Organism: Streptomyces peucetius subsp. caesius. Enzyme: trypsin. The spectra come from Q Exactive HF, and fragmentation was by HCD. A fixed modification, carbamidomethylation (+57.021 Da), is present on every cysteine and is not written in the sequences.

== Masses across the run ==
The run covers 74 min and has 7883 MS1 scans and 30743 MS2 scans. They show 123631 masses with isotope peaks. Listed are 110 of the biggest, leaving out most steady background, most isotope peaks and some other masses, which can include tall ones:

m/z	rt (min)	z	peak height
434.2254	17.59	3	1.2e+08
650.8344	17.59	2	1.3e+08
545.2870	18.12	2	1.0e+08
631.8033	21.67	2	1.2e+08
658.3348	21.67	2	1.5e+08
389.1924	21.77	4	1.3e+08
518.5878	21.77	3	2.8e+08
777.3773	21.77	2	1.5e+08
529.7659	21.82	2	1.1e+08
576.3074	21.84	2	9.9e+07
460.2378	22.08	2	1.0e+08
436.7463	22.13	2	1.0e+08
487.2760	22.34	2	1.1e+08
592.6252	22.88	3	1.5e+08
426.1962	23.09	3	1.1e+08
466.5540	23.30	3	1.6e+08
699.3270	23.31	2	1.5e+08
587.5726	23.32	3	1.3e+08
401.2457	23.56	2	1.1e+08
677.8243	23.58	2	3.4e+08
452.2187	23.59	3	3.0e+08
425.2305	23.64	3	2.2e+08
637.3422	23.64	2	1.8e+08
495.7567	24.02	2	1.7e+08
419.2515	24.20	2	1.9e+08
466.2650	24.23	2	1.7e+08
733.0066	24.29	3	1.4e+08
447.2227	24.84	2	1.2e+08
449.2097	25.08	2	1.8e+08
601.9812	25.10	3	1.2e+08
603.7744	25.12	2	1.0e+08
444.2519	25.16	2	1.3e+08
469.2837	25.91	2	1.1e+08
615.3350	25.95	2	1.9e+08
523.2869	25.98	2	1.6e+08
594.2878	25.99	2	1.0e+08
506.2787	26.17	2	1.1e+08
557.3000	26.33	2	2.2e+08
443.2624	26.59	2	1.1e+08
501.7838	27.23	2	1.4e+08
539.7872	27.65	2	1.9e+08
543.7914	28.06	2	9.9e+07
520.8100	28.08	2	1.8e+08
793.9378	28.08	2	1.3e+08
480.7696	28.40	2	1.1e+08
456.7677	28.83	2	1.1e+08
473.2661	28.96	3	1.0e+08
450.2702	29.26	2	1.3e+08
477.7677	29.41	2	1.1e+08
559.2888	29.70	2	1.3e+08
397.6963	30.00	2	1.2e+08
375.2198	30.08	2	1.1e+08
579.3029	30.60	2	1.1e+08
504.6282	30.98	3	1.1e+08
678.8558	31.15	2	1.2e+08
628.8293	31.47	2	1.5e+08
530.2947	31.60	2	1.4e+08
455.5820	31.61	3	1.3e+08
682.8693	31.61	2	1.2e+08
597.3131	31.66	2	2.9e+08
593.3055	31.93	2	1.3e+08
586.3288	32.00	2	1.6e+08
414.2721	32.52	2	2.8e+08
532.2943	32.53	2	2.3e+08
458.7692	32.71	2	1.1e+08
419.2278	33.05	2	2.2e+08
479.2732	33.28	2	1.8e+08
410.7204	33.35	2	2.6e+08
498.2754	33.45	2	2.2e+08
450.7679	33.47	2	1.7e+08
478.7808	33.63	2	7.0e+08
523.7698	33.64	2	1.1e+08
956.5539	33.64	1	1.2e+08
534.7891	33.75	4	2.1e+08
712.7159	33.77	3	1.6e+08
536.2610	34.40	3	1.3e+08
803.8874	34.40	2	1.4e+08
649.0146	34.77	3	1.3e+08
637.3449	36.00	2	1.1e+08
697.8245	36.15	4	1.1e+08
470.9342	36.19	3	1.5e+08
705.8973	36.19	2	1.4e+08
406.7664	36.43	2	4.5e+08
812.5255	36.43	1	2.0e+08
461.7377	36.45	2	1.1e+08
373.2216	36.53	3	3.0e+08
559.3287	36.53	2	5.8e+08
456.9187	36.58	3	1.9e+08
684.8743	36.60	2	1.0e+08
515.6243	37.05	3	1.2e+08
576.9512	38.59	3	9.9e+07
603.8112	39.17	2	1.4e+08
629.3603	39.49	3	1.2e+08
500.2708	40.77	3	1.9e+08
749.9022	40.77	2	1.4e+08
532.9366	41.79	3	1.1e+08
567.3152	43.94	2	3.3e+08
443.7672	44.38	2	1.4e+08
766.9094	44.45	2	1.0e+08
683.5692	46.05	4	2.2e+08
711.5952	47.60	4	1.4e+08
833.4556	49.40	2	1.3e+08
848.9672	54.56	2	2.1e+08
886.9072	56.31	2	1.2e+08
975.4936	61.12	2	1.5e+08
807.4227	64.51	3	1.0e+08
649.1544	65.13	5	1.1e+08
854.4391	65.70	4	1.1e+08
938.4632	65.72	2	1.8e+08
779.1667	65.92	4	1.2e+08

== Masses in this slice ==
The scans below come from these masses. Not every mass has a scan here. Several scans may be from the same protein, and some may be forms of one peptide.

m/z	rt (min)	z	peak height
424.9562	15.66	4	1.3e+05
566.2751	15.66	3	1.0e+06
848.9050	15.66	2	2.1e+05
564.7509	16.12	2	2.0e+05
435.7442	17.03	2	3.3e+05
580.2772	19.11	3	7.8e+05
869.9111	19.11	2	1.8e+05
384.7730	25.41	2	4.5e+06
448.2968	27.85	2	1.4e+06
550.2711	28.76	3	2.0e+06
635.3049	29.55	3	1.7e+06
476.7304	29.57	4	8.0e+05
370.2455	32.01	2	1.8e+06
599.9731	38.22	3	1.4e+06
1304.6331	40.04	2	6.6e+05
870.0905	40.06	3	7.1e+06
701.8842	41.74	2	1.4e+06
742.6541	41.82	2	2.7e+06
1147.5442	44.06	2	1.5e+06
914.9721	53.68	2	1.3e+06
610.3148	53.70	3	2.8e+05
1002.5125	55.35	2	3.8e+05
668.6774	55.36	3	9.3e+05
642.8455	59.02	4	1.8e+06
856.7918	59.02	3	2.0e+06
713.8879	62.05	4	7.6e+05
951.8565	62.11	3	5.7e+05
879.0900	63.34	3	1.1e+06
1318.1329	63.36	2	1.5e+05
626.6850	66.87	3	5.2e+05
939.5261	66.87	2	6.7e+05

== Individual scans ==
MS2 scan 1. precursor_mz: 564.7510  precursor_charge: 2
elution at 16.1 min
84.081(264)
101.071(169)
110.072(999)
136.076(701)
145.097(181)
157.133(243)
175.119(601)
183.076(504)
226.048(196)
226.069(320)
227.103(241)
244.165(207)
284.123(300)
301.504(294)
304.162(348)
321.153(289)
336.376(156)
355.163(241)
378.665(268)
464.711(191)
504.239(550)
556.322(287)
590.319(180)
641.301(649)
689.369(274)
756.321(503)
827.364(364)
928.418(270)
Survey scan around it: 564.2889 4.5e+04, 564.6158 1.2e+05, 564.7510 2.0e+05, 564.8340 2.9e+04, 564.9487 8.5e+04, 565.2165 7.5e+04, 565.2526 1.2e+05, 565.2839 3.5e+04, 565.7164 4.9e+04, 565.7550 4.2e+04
Peaks accounted for: 175.119 [y1], 304.162 [y2], 504.239 [y4], 641.301 [y5], 321.153 [y5^2], 756.321 [y6], 378.665 [y6^2], 827.364 [y7], 928.418 [y8], 464.711 [y8^2], 183.076 [b2-H2O], 284.123 [b3-H2O], 355.163 [b4-H2O], 110.072 [imm H]
Candidates: {"(ac)-SATADHAEER": "very strong, 99%"}
Protein: DUF3052 domain-containing protein (OGH68_10710, A0ABY6I4L4)

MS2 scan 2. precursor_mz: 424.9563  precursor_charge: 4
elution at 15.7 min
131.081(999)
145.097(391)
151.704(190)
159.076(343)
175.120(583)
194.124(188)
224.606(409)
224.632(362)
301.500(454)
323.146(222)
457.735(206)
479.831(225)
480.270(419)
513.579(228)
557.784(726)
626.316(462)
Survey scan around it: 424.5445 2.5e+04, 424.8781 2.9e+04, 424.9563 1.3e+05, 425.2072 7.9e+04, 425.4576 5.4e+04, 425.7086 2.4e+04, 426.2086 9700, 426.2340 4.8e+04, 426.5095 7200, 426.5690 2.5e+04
Peaks accounted for: 175.120 [y1], 457.735 [y8^2], 557.784 [y10^2], 626.316 [y11^2], 513.579 [y14^3], 159.076 [b2], 131.081 [a2]
Candidates: {"SATADHAEERTNPAAR": "strong, 90%"}
Protein: DUF3052 domain-containing protein (OGH68_10710, A0ABY6I4L4)

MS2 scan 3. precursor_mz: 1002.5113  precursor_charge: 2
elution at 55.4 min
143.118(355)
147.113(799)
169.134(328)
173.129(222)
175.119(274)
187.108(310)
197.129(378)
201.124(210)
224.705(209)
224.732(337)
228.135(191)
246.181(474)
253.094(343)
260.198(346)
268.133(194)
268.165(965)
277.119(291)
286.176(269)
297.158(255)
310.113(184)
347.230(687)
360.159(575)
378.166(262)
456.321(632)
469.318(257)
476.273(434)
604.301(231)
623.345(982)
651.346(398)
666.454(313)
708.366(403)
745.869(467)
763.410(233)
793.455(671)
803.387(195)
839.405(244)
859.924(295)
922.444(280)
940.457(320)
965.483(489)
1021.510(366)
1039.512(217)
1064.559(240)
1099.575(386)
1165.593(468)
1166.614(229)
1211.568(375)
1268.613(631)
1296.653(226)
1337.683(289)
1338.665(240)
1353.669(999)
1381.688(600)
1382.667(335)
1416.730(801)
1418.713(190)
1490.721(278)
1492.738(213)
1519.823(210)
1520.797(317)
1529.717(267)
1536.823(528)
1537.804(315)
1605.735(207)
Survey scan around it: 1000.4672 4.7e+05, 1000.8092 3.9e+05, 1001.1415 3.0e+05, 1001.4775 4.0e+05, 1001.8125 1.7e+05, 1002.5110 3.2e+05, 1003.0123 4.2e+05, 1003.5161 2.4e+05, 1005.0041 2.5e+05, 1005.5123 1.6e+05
Peaks accounted for: 147.113 [y1], 246.181 [y2], 347.230 [y3], 476.273 [y4], 623.345 [y5], 793.455 [y7], 965.483 [y9], 1064.559 [y10], 1165.593 [y11], 1296.653 [y12], 1353.669 [y13], 1490.721 [y14], 745.869 [y14^2], 1605.735 [y15], 803.387 [y15^2], 859.924 [y16^2], 187.108 [b2], 286.176 [b3], 651.346 [b6], 708.366 [b7], 839.405 [b8], 940.457 [b9], 1039.512 [b10], 1211.568 [b12], 1268.613 [b13], 1381.688 [b14], 268.165 [b3-H2O], 922.444 [b9-H2O], 1021.510 [b10-H2O], 173.129 [internal TV-CO], 201.124 [internal TV], 253.094 [internal DH], 277.119 [internal FE], 310.113 [internal DHG], 378.166 [internal FET]
Candidates: {"VSVLDHGMTVGDGIFETVK": "very strong, 99%"}
Protein: aminodeoxychorismate lyase (OGH68_06375, A0ABY6I2S6)

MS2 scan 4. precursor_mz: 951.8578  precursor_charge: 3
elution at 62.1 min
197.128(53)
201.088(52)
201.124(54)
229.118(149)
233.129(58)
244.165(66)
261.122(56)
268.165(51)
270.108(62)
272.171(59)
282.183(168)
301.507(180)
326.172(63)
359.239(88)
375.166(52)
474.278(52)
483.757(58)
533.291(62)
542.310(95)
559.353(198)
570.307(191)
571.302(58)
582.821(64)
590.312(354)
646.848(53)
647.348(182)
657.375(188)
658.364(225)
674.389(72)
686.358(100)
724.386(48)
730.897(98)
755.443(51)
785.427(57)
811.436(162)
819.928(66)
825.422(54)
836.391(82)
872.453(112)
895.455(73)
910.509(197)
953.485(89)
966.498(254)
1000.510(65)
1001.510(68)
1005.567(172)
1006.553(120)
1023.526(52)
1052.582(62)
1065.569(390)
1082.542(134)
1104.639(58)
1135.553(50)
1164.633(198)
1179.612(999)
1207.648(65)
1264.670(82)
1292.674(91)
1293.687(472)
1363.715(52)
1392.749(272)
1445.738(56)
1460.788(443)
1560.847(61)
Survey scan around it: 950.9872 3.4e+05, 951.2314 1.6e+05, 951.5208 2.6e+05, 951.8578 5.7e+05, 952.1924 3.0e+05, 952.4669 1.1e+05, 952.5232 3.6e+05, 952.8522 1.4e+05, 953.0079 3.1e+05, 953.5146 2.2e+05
Peaks accounted for: 559.353 [y5], 674.389 [y6], 811.436 [y7], 910.509 [y8], 1082.542 [y10], 1179.612 [y11], 590.312 [y11^2], 1292.674 [y12], 646.848 [y12^2], 1363.715 [y13], 1460.788 [y14], 730.897 [y14^2], 570.307 [b5], 895.455 [b8], 966.498 [b9], 483.757 [b9^2], 1065.569 [b10], 533.291 [b10^2], 1164.633 [b11], 582.821 [b11^2], 1293.687 [b12], 647.348 [b12^2], 1392.749 [b13], 1560.847 [b15], 542.310 [a5], 197.128 [internal VP], 201.124 [internal EV-CO], 229.118 [internal EV], 268.165 [internal VPA], 270.108 [internal PGD], 282.183 [internal PAL], 326.172 [internal PEV]
Candidates: {"FTALHPEVAVVEVPALPGDVHDLTGLR isolated at M+1": "strong, 90%"}

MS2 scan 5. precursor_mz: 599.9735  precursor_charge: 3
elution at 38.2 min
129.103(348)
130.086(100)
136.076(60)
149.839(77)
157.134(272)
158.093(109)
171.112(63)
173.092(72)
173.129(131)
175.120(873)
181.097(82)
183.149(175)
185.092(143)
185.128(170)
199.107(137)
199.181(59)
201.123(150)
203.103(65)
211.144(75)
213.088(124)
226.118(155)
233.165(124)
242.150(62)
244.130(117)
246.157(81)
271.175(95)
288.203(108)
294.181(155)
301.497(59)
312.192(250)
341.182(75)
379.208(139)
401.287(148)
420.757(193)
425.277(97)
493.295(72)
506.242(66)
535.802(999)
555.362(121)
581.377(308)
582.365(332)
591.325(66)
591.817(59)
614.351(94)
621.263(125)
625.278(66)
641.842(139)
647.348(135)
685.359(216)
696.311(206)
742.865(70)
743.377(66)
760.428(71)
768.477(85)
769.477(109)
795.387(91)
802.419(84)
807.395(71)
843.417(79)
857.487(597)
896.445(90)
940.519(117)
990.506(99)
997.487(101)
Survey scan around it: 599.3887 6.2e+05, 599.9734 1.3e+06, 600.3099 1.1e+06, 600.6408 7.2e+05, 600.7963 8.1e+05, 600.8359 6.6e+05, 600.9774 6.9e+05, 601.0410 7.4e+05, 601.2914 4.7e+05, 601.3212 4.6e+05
Peaks accounted for: 175.120 [y1], 288.203 [y2], 401.287 [y3], 535.802 [y9^2], 641.842 [y11^2], 685.359 [y12^2], 742.865 [y13^2], 807.395 [y14^2], 185.128 [b2], 158.093 [y1-NH3], 271.175 [y2-NH3], 157.134 [a2]
Candidates: {"LAEDSPDPAETRDLLR": "very strong, 99%"}

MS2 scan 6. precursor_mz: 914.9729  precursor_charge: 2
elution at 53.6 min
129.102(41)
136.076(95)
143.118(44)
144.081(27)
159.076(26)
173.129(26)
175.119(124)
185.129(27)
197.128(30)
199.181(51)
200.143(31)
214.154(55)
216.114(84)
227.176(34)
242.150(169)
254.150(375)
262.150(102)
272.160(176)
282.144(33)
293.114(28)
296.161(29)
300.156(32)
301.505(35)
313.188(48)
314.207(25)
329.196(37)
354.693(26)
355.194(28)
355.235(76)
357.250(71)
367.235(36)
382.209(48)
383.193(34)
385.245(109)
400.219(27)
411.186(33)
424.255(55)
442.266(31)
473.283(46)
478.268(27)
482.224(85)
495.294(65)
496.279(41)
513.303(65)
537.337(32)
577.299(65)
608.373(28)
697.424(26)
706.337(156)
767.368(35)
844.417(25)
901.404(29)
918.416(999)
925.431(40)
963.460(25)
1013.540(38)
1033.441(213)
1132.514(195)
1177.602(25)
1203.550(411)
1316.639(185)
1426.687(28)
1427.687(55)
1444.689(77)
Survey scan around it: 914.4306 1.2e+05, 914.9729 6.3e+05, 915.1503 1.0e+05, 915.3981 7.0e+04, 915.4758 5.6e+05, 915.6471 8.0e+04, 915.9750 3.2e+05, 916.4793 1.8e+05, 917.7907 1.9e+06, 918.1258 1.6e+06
Peaks accounted for: 175.119 [y1], 262.150 [y2], 577.299 [y5], 706.337 [y6], 918.416 [y8], 1033.441 [y9], 1132.514 [y10], 1203.550 [y11], 1316.639 [y12], 1444.689 [y13], 159.076 [b2], 272.160 [b3], 385.245 [b4], 513.303 [b5], 697.424 [b7], 1426.687 [y13-H2O], 254.150 [b3-H2O], 367.235 [b4-H2O], 495.294 [b5-H2O], 496.279 [b5-NH3], 608.373 [b6-H2O], 357.250 [a4], 185.129 [internal IA], 199.181 [internal LI-CO], 214.154 [internal IQ-CO], 227.176 [internal LI], 242.150 [internal IQ], 313.188 [internal QIA], 314.207 [internal SLI], 355.235 [internal LIQ], 383.193 [internal AVDP], 442.266 [internal SLIQ]
Candidates: {"ASLIQIAVDPDESVESR": "very strong, 99%"}

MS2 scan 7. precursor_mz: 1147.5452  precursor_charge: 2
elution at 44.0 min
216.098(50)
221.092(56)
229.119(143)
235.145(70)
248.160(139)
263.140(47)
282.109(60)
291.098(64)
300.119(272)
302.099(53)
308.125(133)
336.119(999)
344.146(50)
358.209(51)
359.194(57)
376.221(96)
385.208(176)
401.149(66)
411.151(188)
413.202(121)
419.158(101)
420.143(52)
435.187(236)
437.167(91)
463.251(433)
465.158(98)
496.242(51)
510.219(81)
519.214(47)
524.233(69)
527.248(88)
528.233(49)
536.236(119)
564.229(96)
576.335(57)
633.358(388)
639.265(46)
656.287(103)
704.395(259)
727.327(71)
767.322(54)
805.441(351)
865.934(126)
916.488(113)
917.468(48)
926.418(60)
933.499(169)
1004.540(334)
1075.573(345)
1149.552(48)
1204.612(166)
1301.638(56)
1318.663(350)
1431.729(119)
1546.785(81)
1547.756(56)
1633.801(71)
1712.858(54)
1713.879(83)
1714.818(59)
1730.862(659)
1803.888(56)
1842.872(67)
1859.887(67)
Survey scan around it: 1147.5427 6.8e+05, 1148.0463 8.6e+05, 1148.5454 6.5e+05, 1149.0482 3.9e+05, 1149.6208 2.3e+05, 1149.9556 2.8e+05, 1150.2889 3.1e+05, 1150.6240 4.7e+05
Peaks accounted for: 248.160 [y2], 376.221 [y3], 463.251 [y4], 576.335 [y5], 633.358 [y6], 704.395 [y7], 805.441 [y8], 933.499 [y9], 1004.540 [y10], 1075.573 [y11], 1204.612 [y12], 1318.663 [y13], 1431.729 [y14], 1546.785 [y15], 1633.801 [y16], 1730.862 [y17], 865.934 [y17^2], 1859.887 [y18], 336.119 [b3], 435.187 [b4], 564.229 [b5], 358.209 [y3-H2O], 359.194 [y3-NH3], 1301.638 [y13-NH3], 1712.858 [y17-H2O], 1842.872 [y18-NH3], 308.125 [a3], 536.236 [a5], 216.098 [internal SQ], 221.092 [internal GY], 229.119 [internal VE], 235.145 [internal YV-CO], 263.140 [internal YV], 282.109 [internal PSD-H2O], 300.119 [internal PSD], 413.202 [internal VEPS], 527.248 [internal PSDIN], 656.287 [internal PSDINE]
Candidates: {"DGYVEPSDINEAAQTAGLSQTK": "very strong, 99%"}
Protein: DUF3052 domain-containing protein (OGH68_10710, A0ABY6I4L4)

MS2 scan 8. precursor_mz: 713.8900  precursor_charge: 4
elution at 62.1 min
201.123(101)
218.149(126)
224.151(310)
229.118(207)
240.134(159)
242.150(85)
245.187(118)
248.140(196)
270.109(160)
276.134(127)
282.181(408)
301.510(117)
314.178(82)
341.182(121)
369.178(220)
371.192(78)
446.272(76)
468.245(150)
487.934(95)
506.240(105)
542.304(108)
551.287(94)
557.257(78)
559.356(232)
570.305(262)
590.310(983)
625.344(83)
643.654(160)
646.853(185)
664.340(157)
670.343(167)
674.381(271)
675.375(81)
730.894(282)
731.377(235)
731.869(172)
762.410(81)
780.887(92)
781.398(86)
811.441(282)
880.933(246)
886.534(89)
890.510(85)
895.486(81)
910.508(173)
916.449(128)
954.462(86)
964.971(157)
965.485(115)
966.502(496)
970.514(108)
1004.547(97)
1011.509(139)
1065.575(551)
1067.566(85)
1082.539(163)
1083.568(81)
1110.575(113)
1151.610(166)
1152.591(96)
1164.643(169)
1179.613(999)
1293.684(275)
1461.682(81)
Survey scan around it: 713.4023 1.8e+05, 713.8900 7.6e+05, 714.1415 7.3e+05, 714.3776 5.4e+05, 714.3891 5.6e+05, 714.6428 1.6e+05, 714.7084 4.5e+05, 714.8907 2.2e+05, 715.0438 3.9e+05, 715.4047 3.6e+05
Peaks accounted for: 446.272 [y4], 559.356 [y5], 674.381 [y6], 811.441 [y7], 910.508 [y8], 1179.613 [y11], 590.310 [y11^2], 646.853 [y12^2], 730.894 [y14^2], 570.305 [b5], 966.502 [b9], 1065.575 [b10], 1164.643 [b11], 1293.684 [b12], 201.123 [internal EV-CO], 229.118 [internal EV], 270.109 [internal PGD], 282.181 [internal PAL], 369.178 [internal PGDV]
Candidates: {"FTALHPEVAVVEVPALPGDVHDLTGLR": "very strong, 99%"}

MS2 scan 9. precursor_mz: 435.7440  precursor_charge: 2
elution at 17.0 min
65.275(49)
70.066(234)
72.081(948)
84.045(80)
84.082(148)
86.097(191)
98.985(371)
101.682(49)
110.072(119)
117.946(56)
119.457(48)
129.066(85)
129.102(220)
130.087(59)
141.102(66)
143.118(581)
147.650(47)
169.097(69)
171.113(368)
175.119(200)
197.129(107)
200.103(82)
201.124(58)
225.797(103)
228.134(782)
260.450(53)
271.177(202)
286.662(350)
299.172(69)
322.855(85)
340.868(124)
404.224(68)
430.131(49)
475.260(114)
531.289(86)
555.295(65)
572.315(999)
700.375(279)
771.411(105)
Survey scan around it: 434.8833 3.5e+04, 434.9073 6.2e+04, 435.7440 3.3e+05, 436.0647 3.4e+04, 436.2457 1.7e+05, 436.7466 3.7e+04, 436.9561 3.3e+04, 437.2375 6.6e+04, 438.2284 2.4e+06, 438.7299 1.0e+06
Peaks accounted for: 175.119 [y1], 404.224 [y4], 475.260 [y5], 572.315 [y6], 286.662 [y6^2], 700.375 [y8], 771.411 [y9], 171.113 [b2], 228.134 [b3], 299.172 [b4], 555.295 [y6-NH3], 143.118 [a2], 271.177 [a4], 129.066 [internal AG], 141.102 [internal AP-CO], 169.097 [internal AP], 200.103 [internal AGA], 70.066 [imm P], 72.081 [imm V]
Candidates: {"VAGAPATGAR": "very strong, 99%"}

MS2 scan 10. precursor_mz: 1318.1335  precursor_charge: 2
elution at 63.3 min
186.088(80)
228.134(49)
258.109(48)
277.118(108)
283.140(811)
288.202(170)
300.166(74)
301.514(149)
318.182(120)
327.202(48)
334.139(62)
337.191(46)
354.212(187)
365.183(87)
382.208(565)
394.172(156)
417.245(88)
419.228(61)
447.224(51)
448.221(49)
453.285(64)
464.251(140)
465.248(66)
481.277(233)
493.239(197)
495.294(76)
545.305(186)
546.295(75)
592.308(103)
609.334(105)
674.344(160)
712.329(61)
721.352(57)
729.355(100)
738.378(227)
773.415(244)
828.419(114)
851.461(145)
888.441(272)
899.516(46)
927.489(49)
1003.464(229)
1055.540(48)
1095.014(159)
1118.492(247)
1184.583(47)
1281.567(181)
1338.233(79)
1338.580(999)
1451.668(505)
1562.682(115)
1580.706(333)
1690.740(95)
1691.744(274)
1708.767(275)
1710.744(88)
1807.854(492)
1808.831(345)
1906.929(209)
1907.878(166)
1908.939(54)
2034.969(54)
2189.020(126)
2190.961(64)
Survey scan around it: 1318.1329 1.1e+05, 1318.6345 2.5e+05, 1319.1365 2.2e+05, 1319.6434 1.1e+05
Peaks accounted for: 288.202 [y2], 417.245 [y3], 545.305 [y4], 674.344 [y5], 773.415 [y6], 888.441 [y7], 1003.464 [y8], 1118.492 [y9], 1281.567 [y10], 1338.580 [y11], 1451.668 [y12], 1580.706 [y13], 1708.767 [y14], 1807.854 [y15], 1906.929 [y16], 2034.969 [y17], 2189.020 [y19], 1095.014 [y19^2], 318.182 [b3], 447.224 [b4], 729.355 [b7], 828.419 [b8], 927.489 [b9], 1055.540 [b10], 1184.583 [b11], 1562.682 [y13-H2O], 1690.740 [y14-H2O], 1691.744 [y14-NH3], 300.166 [b3-H2O], 712.329 [b7-NH3], 419.228 [a4], 186.088 [internal GQ], 228.134 [internal QV], 258.109 [internal QE], 277.118 [internal FE], 283.140 [internal PGQ], 327.202 [internal QVV], 334.139 [internal GFE], 382.208 [internal PGQV], 481.277 [internal PGQVV], 609.334 [internal PGQVVQ]
Candidates: {"LGFEPGQVVQEIGYDDDVEQELR": "very strong, 99%"}
Protein: DUF3052 domain-containing protein (OGH68_10710, A0ABY6I4L4)

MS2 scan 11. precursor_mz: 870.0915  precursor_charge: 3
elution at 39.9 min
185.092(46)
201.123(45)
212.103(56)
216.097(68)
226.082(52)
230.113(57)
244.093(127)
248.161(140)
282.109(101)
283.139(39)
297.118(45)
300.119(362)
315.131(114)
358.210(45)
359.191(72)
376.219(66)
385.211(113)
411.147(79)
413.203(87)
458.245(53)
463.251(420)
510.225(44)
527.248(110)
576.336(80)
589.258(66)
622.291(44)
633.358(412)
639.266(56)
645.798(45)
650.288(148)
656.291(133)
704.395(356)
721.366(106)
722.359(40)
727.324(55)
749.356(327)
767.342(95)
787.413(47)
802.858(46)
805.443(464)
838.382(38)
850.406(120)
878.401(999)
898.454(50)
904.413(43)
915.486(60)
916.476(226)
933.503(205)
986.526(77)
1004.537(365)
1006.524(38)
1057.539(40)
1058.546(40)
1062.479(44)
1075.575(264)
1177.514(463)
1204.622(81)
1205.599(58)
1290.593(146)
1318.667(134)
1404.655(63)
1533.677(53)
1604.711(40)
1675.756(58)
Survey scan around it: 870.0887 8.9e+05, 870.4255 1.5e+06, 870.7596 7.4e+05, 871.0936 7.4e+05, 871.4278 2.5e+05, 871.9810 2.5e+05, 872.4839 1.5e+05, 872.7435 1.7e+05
Compared with scan 7, this peptide measures about 314.18 Da heavier. Recurring here: scan 7's y6, y7, y8, y9, y10, y11, y12 and y13. Moved by the same mass: scan 7's b3 to 650.288 (b6 here), b4 to 749.356 (b7 here), b5 to 878.401 (b8 here).
Peaks accounted for: 248.161 [y2], 376.219 [y3], 463.251 [y4], 576.336 [y5], 633.358 [y6], 704.395 [y7], 805.443 [y8], 933.503 [y9], 1004.537 [y10], 1075.575 [y11], 1204.622 [y12], 1318.667 [y13], 650.288 [b6], 749.356 [b7], 878.401 [b8], 1062.479 [b10], 1177.514 [b11], 589.258 [b11^2], 1290.593 [b12], 645.798 [b12^2], 1404.655 [b13], 1533.677 [b14], 767.342 [b14^2], 1604.711 [b15], 802.858 [b15^2], 1675.756 [b16], 838.382 [b16^2], 358.210 [y3-H2O], 359.191 [y3-NH3], 915.486 [y9-H2O], 916.476 [y9-NH3], 458.245 [y9-H2O^2], 986.526 [y10-H2O], 1058.546 [y11-NH3], 622.291 [a6], 721.366 [a7], 850.406 [a8], 185.092 [internal PS], 201.123 [internal LS], 212.103 [internal QT-H2O], 216.097 [internal SQ], 226.082 [internal NE-H2O], 230.113 [internal QT], 244.093 [internal NE], 282.109 [internal PSD-H2O], 297.118 [internal NEA-H2O], 300.119 [internal PSD], 315.131 [internal NEA], 413.203 [internal VEPS], 527.248 [internal PSDIN], 656.291 [internal PSDINE]
Candidates: {"TGRDGYVEPSDINEAAQTAGLSQTK": "very strong, 99%"}
Protein: DUF3052 domain-containing protein (OGH68_10710, A0ABY6I4L4)

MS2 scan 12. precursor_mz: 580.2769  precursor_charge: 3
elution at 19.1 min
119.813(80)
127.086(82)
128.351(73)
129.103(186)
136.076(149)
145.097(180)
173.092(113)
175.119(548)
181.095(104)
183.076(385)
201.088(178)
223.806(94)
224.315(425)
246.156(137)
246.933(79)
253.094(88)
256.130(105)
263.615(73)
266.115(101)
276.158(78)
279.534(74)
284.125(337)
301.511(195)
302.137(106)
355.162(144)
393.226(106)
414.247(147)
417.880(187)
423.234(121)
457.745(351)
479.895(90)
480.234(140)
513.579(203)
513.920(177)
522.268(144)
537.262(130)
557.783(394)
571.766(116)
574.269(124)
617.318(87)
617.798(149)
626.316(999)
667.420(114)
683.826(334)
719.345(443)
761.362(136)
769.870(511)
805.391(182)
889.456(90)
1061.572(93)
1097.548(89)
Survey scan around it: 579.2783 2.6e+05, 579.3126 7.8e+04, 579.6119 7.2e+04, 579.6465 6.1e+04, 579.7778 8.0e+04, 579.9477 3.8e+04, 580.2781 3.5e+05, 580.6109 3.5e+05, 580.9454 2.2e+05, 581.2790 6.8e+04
Against scan 2, this peptide measures about 42.01 Da heavier. Shared peaks include scan 2's y1, y8^2, y10^2 and y11^2. Moved by the same mass: that scan's b2 to 201.088.
Peaks accounted for: 175.119 [y1], 246.156 [y2], 414.247 [y4], 393.226 [y7^2], 457.745 [y8^2], 522.268 [y9^2], 557.783 [y10^2], 626.316 [y11^2], 683.826 [y12^2], 719.345 [y13^2], 769.870 [y14^2], 805.391 [y15^2], 537.262 [y15^3], 201.088 [b2], 302.137 [b3], 1097.548 [y10-NH3], 617.318 [y11-H2O^2], 617.798 [y11-NH3^2], 761.362 [y14-NH3^2], 183.076 [b2-H2O], 284.125 [b3-H2O], 355.162 [b4-H2O], 173.092 [a2], 574.269 [prec-H2O^3], 253.094 [internal DH]
Candidates: {"(ac)-SATADHAEERTNPAAR": "very strong, 99%"}
Protein: DUF3052 domain-containing protein (OGH68_10710, A0ABY6I4L4)

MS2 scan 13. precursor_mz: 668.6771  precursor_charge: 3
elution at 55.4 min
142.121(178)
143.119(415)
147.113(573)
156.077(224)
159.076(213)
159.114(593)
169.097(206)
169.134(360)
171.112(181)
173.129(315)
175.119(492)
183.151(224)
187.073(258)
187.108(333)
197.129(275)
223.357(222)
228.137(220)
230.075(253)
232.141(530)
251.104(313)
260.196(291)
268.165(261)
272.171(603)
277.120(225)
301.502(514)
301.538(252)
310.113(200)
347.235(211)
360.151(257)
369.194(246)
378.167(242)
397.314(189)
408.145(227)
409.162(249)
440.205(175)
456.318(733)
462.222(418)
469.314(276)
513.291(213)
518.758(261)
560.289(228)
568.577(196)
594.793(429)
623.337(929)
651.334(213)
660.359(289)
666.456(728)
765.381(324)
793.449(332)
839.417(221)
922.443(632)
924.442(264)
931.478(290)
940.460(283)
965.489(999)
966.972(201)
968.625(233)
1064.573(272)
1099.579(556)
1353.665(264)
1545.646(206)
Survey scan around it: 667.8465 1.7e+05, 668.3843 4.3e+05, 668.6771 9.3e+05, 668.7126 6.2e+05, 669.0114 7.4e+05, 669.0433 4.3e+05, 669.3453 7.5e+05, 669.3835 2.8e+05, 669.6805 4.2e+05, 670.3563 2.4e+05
The same neutral mass as scan 3, at another charge and at about the same time. The peaks in common include that scan's b9, y1, y3, y5, y7, y9, y10 and y13.
Peaks accounted for: 147.113 [y1], 347.235 [y3], 623.337 [y5], 793.449 [y7], 965.489 [y9], 1064.573 [y10], 1353.665 [y13], 187.108 [b2], 651.334 [b6], 839.417 [b8], 940.460 [b9], 169.097 [b2-H2O], 268.165 [b3-H2O], 922.443 [b9-H2O], 159.114 [a2], 310.113 [internal DHG], 378.167 [internal FET]
Candidates: {"VSVLDHGMTVGDGIFETVK": "very strong, 99%"}
Protein: aminodeoxychorismate lyase (OGH68_06375, A0ABY6I2S6)

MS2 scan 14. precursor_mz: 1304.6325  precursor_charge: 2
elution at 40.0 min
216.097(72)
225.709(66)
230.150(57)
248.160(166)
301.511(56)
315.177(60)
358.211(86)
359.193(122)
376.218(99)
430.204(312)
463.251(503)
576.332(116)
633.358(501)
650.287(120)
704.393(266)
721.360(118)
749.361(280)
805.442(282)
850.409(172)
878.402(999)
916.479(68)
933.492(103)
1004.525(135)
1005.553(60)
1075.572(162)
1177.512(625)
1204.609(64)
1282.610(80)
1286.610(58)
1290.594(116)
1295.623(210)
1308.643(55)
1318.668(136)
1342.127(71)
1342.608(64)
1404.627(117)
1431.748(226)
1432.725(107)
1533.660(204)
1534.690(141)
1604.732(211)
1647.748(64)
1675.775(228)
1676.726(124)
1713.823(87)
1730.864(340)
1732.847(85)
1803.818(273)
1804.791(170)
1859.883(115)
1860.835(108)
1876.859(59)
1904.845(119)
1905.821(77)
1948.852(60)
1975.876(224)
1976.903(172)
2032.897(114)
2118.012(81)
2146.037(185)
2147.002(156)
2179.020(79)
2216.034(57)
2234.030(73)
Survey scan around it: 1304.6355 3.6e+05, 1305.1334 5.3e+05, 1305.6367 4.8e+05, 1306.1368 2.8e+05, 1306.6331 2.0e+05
Same neutral mass as scan 11, in a different charge state and at about the same time. The peaks in common include scan 11's y6, y7, y8, y9, y10, y11, y12 and y13.
Peaks accounted for: 248.160 [y2], 376.218 [y3], 463.251 [y4], 576.332 [y5], 633.358 [y6], 704.393 [y7], 805.442 [y8], 933.492 [y9], 1004.525 [y10], 1075.572 [y11], 1204.609 [y12], 1318.668 [y13], 1431.748 [y14], 1730.864 [y17], 1859.883 [y18], 2179.020 [y21], 315.177 [b3], 430.204 [b4], 650.287 [b6], 749.361 [b7], 878.402 [b8], 1177.512 [b11], 1290.594 [b12], 1404.627 [b13], 1533.660 [b14], 1604.732 [b15], 1675.775 [b16], 1803.818 [b17], 1904.845 [b18], 1975.876 [b19], 2032.897 [b20], 2146.037 [b21], 230.150 [y2-H2O], 358.211 [y3-H2O], 359.193 [y3-NH3], 916.479 [y9-NH3], 1713.823 [y17-NH3], 2216.034 [b22-NH3], 721.360 [a7], 850.409 [a8], 1876.859 [a18], 2118.012 [a21], 1295.623 [prec-H2O^2], 216.097 [internal SQ]
Candidates: {"TGRDGYVEPSDINEAAQTAGLSQTK": "very strong, 99%"}
Protein: DUF3052 domain-containing protein (OGH68_10710, A0ABY6I4L4)

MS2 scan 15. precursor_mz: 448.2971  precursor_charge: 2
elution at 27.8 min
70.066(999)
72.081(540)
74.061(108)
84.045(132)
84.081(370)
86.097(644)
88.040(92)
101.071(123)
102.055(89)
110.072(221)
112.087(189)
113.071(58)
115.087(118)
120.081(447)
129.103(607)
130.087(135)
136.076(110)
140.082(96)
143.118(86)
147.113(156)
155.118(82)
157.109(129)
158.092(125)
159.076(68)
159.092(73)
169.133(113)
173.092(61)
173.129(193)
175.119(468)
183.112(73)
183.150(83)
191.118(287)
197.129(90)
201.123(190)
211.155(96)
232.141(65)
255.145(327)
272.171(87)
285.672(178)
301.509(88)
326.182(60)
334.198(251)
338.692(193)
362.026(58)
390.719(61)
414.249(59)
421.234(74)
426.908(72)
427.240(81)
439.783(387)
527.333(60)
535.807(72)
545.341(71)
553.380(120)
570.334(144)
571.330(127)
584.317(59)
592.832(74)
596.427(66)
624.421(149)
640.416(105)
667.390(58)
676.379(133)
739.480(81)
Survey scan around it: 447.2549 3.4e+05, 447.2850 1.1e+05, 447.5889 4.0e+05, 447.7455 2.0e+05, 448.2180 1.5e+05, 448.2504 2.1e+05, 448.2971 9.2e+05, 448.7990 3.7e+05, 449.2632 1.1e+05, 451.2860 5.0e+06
Peaks accounted for: 175.119 [y1], 272.171 [y2], 414.249 [y4], 527.333 [y5], 640.416 [y6], 739.480 [y7], 553.380 [b5], 624.421 [b6], 157.109 [y1-H2O], 158.092 [y1-NH3], 255.145 [y2-NH3], 326.182 [y3-NH3], 596.427 [a6], 439.783 [prec-NH3^2], 70.066 [imm P], 72.081 [imm V], 86.097 [imm L/I], 112.087 [imm R-NH3]
Candidates: {"RVLLAAPR": "very strong, 98%"}
Protein: 4-hydroxy-3-methylbut-2-enyl diphosphate reductase (ispH, A0ABY6IAZ0)

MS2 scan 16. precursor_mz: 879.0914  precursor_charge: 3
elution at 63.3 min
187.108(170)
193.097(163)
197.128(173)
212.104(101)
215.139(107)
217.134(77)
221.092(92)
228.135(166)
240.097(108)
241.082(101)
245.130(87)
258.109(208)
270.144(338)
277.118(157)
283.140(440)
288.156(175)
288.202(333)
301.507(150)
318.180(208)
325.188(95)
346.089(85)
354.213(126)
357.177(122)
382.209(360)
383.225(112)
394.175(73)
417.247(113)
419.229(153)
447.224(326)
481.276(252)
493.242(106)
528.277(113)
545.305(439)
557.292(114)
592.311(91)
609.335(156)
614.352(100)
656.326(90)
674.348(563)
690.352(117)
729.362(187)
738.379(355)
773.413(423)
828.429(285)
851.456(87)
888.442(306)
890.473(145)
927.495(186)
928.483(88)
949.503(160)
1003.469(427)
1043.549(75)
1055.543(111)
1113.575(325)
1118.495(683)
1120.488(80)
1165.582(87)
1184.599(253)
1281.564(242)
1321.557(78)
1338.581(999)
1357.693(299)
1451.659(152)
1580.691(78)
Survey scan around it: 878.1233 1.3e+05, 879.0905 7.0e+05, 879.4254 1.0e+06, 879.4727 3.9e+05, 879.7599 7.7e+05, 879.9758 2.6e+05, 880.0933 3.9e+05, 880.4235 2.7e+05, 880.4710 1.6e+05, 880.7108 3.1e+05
Same neutral mass as scan 10, at another charge and at about the same time. Shared peaks include scan 10's y6, y7, y8, y9, y10, y11, y12 and y13.
Peaks accounted for: 288.202 [y2], 417.247 [y3], 545.305 [y4], 674.348 [y5], 773.413 [y6], 888.442 [y7], 1003.469 [y8], 1118.495 [y9], 1281.564 [y10], 1338.581 [y11], 1451.659 [y12], 1580.691 [y13], 318.180 [b3], 447.224 [b4], 729.362 [b7], 828.429 [b8], 927.495 [b9], 1055.543 [b10], 1184.599 [b11], 528.277 [y4-NH3], 656.326 [y5-H2O], 493.242 [y8-H2O^2], 1321.557 [y11-NH3], 419.229 [a4], 193.097 [internal GY-CO], 221.092 [internal GY], 228.135 [internal QV], 240.097 [internal QE-H2O], 258.109 [internal QE], 277.118 [internal FE], 283.140 [internal PGQ], 346.089 [internal DDD], 357.177 [internal VQE], 382.209 [internal PGQV], 481.276 [internal PGQVV], 609.335 [internal PGQVVQ]
Candidates: {"LGFEPGQVVQEIGYDDDVEQELR": "very strong, 99%"}
Protein: DUF3052 domain-containing protein (OGH68_10710, A0ABY6I4L4)

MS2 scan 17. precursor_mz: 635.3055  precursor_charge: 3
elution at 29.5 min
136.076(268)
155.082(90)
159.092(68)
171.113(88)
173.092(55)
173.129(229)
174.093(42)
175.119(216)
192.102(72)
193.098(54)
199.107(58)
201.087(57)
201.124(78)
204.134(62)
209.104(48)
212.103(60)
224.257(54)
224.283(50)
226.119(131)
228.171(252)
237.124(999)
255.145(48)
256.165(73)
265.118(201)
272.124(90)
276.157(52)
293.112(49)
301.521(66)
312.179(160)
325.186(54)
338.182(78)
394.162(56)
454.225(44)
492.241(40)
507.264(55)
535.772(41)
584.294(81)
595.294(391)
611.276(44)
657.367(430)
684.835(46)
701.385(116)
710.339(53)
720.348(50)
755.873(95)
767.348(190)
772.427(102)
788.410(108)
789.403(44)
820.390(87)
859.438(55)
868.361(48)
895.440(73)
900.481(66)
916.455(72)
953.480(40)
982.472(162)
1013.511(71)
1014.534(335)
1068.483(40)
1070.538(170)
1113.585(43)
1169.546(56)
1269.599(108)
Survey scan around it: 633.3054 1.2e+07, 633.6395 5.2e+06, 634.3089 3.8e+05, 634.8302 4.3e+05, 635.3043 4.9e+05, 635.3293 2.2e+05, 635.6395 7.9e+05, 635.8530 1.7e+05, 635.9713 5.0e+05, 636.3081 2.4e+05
Peaks accounted for: 175.119 [y1], 312.179 [y2], 595.294 [y5], 767.348 [y7], 895.440 [y8], 982.472 [y9], 1269.599 [y11], 684.835 [y12^2], 720.348 [y13^2], 755.873 [y14^2], 820.390 [y15^2], 265.118 [b2], 394.162 [b3], 237.124 [a2], 155.082 [internal GP], 171.113 [internal AV], 173.092 [internal EA-CO], 173.129 [internal VT-CO], 201.087 [internal EA], 201.124 [internal VT], 272.124 [internal EAA], 293.112 [internal YE], 136.076 [imm Y], 159.092 [imm W]
Candidates: {"TYEAAVTWSKGDGPEHR": "very strong, 99%"}

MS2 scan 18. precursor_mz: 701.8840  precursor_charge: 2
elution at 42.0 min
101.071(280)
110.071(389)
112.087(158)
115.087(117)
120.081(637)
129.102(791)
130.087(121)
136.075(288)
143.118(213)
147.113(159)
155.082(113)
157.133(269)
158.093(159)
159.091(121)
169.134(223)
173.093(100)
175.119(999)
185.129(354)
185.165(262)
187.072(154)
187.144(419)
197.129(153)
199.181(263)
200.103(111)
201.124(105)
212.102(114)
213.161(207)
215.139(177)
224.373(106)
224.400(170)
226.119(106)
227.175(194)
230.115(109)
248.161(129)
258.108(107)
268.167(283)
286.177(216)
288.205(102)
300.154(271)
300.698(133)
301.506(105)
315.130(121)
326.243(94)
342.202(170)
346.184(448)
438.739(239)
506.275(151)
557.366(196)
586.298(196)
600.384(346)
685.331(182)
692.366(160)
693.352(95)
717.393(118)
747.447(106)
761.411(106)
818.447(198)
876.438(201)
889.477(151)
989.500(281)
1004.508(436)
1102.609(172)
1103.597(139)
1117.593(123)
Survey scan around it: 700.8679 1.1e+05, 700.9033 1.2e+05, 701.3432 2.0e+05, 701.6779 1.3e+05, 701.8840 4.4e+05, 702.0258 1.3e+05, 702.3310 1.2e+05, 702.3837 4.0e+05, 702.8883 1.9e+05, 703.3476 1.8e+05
Peaks accounted for: 147.113 [y1], 248.161 [y2], 557.366 [y5], 717.393 [y6], 818.447 [y7], 889.477 [y8], 1004.508 [y9], 1117.593 [y10], 185.129 [b2], 286.177 [b3], 129.102 [y1-H2O], 130.087 [y1-NH3], 268.167 [b3-H2O], 157.133 [a2]
Candidates: {"LATIDATCPLVTK": "very strong, 99%"}
Protein: 4-hydroxy-3-methylbut-2-enyl diphosphate reductase (ispH, A0ABY6IAZ0)

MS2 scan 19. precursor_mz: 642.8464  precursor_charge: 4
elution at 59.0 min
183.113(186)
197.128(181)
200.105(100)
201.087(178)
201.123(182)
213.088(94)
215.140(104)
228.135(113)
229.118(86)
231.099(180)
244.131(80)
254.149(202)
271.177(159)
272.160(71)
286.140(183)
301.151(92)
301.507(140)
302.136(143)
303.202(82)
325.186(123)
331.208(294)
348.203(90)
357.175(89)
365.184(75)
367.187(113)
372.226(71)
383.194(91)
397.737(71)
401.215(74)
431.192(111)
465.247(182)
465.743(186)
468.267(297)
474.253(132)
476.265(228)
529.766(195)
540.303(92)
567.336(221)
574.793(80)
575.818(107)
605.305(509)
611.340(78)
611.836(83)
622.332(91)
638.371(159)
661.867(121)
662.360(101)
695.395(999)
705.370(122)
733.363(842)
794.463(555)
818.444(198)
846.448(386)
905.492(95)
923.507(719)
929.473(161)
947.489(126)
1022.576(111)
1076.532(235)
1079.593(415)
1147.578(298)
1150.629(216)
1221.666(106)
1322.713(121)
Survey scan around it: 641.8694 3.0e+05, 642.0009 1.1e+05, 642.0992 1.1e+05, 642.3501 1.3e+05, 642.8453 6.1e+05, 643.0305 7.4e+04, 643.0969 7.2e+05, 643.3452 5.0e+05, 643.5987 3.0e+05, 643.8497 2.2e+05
Peaks accounted for: 331.208 [y3], 468.267 [y4], 567.336 [y5], 638.371 [y6], 695.395 [y7], 348.203 [y7^2], 794.463 [y8], 397.737 [y8^2], 923.507 [y9], 1022.576 [y10], 1079.593 [y11], 540.303 [y11^2], 1150.629 [y12], 575.818 [y12^2], 1221.666 [y13], 611.340 [y13^2], 1322.713 [y14], 661.867 [y14^2], 476.265 [b4], 605.305 [b5], 733.363 [b6], 367.187 [b6^2], 846.448 [b7], 947.489 [b8], 474.253 [b8^2], 1076.532 [b9], 1147.578 [b10], 905.492 [y9-H2O], 929.473 [b8-H2O], 465.247 [b8-H2O^2], 465.743 [b8-NH3^2], 529.766 [b9-H2O^2], 705.370 [a6], 183.113 [internal VT-H2O], 197.128 [internal LT-H2O], 200.105 [internal AAG], 201.087 [internal AE], 201.123 [internal VT], 213.088 [internal TE-H2O], 215.140 [internal LT], 228.135 [internal AGV], 229.118 [internal VE], 231.099 [internal TE], 244.131 [internal TAA], 254.149 [internal AVT-H2O], 272.160 [internal AVT], 286.140 [internal GVE], 301.151 [internal TAAG], 302.136 [internal TAE], 357.175 [internal AGVE], 611.836 [y13^2 M+1]
Candidates: {"RFTAEQLTEAVTAAGVEVGAVHGVR": "very strong, 99%"}

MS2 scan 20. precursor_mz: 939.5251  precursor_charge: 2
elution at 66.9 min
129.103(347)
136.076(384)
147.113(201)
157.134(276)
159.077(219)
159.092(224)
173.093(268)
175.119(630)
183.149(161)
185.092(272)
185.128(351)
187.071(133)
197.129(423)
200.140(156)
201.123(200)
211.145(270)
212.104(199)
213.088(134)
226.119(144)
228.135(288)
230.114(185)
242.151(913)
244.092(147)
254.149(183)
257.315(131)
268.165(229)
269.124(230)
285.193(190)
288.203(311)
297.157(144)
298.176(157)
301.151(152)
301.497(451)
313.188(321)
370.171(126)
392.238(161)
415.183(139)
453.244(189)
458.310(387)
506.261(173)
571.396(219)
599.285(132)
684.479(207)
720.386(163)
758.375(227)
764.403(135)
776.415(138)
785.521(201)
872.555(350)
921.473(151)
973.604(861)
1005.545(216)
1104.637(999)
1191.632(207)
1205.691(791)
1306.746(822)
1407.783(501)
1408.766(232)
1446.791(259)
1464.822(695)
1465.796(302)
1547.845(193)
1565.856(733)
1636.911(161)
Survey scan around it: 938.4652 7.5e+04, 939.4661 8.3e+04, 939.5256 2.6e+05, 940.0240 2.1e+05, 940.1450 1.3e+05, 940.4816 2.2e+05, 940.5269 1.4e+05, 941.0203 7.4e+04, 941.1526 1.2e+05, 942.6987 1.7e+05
Peaks accounted for: 175.119 [y1], 288.203 [y2], 458.310 [y4], 571.396 [y5], 684.479 [y6], 785.521 [y7], 872.555 [y8], 973.604 [y9], 1104.637 [y10], 1205.691 [y11], 1306.746 [y12], 1407.783 [y13], 1464.822 [y14], 1565.856 [y15], 1636.911 [y16], 242.151 [b3], 313.188 [b4], 1446.791 [y14-H2O], 1547.845 [y15-H2O], 453.244 [b6-H2O], 285.193 [a4], 157.134 [internal AL-CO], 159.077 [internal TG], 173.093 [internal AT], 185.128 [internal AL], 212.104 [internal ATG-H2O], 230.114 [internal ATG]
Candidates: {"GALATGTTTMTSTLLGLLR": "very strong, 99%"}

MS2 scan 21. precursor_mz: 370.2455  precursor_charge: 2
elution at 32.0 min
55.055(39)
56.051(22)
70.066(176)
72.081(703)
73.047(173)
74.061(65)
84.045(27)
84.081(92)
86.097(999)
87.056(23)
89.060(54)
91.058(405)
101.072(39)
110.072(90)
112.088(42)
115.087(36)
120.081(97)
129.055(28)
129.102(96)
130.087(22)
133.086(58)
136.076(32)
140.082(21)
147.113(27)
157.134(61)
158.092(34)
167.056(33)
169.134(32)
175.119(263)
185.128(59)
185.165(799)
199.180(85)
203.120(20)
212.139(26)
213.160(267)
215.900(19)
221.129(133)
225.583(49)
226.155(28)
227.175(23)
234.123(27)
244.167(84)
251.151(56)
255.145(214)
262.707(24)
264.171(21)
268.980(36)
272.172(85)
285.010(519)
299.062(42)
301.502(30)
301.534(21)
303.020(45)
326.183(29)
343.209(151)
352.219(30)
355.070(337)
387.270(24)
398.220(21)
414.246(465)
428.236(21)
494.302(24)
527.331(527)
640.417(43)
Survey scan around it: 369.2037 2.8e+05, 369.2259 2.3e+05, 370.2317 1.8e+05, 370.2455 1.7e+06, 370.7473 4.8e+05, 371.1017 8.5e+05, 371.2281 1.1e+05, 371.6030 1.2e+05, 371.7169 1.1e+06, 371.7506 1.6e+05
Compared with scan 15, the neutral mass is about 156.10 Da lighter. Shared peaks include scan 15's y1, y2, y4, y5 and y6.
Peaks accounted for: 175.119 [y1], 272.172 [y2], 343.209 [y3], 414.246 [y4], 527.331 [y5], 264.171 [y5^2], 640.417 [y6], 213.160 [b2], 158.092 [y1-NH3], 255.145 [y2-NH3], 326.183 [y3-NH3], 185.165 [a2], 157.134 [internal LA-CO], 185.128 [internal LA], 199.180 [internal LL-CO], 227.175 [internal LL], 70.066 [imm P], 72.081 [imm V], 86.097 [imm L/I], 112.088 [imm R-NH3]
Candidates: {"VLLAAPR": "very strong, 99%"}
Protein: 4-hydroxy-3-methylbut-2-enyl diphosphate reductase (ispH, A0ABY6IAZ0)

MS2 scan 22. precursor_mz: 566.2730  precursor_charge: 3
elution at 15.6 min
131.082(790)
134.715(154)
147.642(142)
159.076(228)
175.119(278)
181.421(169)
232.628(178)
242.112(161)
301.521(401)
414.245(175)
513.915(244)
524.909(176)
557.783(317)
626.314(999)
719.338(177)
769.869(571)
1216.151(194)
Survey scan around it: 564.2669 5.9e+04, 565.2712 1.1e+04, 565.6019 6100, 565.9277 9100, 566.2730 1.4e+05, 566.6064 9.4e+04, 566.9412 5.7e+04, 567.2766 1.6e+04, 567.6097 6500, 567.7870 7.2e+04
Same neutral mass as scan 2, in a different charge state and at about the same time. Shared peaks include that scan's b2, y1, y10^2 and y11^2.
Peaks accounted for: 175.119 [y1], 414.245 [y4], 557.783 [y10^2], 626.314 [y11^2], 719.338 [y13^2], 769.869 [y14^2], 159.076 [b2], 242.112 [b3-H2O], 131.082 [a2]
Candidates: {"SATADHAEERTNPAAR": "strong, 90%"}
Protein: DUF3052 domain-containing protein (OGH68_10710, A0ABY6I4L4)

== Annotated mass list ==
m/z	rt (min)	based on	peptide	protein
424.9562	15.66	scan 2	SATADHAEERTNPAAR	DUF3052 domain-containing protein (A0ABY6I4L4)
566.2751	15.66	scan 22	SATADHAEERTNPAAR	DUF3052 domain-containing protein (A0ABY6I4L4)
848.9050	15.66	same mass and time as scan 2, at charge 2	SATADHAEERTNPAAR	DUF3052 domain-containing protein (A0ABY6I4L4)
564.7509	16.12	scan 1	(ac)-SATADHAEER	DUF3052 domain-containing protein (A0ABY6I4L4)
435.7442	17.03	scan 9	VAGAPATGAR	-
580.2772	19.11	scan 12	(ac)-SATADHAEERTNPAAR	DUF3052 domain-containing protein (A0ABY6I4L4)
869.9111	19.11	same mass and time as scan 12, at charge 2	(ac)-SATADHAEERTNPAAR	DUF3052 domain-containing protein (A0ABY6I4L4)
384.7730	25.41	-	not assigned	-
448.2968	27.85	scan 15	RVLLAAPR	ispH
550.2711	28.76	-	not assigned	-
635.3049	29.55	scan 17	TYEAAVTWSKGDGPEHR	-
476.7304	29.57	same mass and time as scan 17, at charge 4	TYEAAVTWSKGDGPEHR	-
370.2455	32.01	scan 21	VLLAAPR	ispH
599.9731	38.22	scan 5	LAEDSPDPAETRDLLR	-
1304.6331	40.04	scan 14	TGRDGYVEPSDINEAAQTAGLSQTK	DUF3052 domain-containing protein (A0ABY6I4L4)
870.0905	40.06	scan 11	TGRDGYVEPSDINEAAQTAGLSQTK	DUF3052 domain-containing protein (A0ABY6I4L4)
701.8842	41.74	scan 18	LATIDATCPLVTK	ispH
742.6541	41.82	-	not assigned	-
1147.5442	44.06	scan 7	DGYVEPSDINEAAQTAGLSQTK	DUF3052 domain-containing protein (A0ABY6I4L4)
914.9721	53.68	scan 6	ASLIQIAVDPDESVESR	-
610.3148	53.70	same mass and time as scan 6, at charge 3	ASLIQIAVDPDESVESR	-
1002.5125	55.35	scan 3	VSVLDHGMTVGDGIFETVK	aminodeoxychorismate lyase (A0ABY6I2S6)
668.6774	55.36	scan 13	VSVLDHGMTVGDGIFETVK	aminodeoxychorismate lyase (A0ABY6I2S6)
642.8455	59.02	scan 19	RFTAEQLTEAVTAAGVEVGAVHGVR	-
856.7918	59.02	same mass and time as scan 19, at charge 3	RFTAEQLTEAVTAAGVEVGAVHGVR	-
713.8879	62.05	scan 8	FTALHPEVAVVEVPALPGDVHDLTGLR	-
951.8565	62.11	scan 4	FTALHPEVAVVEVPALPGDVHDLTGLR isolated at M+1	-
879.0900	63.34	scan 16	LGFEPGQVVQEIGYDDDVEQELR	DUF3052 domain-containing protein (A0ABY6I4L4)
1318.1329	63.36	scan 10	LGFEPGQVVQEIGYDDDVEQELR	DUF3052 domain-containing protein (A0ABY6I4L4)
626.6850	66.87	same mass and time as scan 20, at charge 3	GALATGTTTMTSTLLGLLR	-
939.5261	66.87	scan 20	GALATGTTTMTSTLLGLLR	-

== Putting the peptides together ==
- Scans 1, 2, 7, 10, 11, 12, 14, 16 and 22: 5 peptides of DUF3052 domain-containing protein (OGH68_10710, A0ABY6I4L4). These scans cover residues 2-40 and 98-122 of its 146 residues.
- Scans 15, 18 and 21: 3 peptides of 4-hydroxy-3-methylbut-2-enyl diphosphate reductase (ispH, A0ABY6IAZ0). These scans cover residues 9-16 and 96-108 of its 331 residues.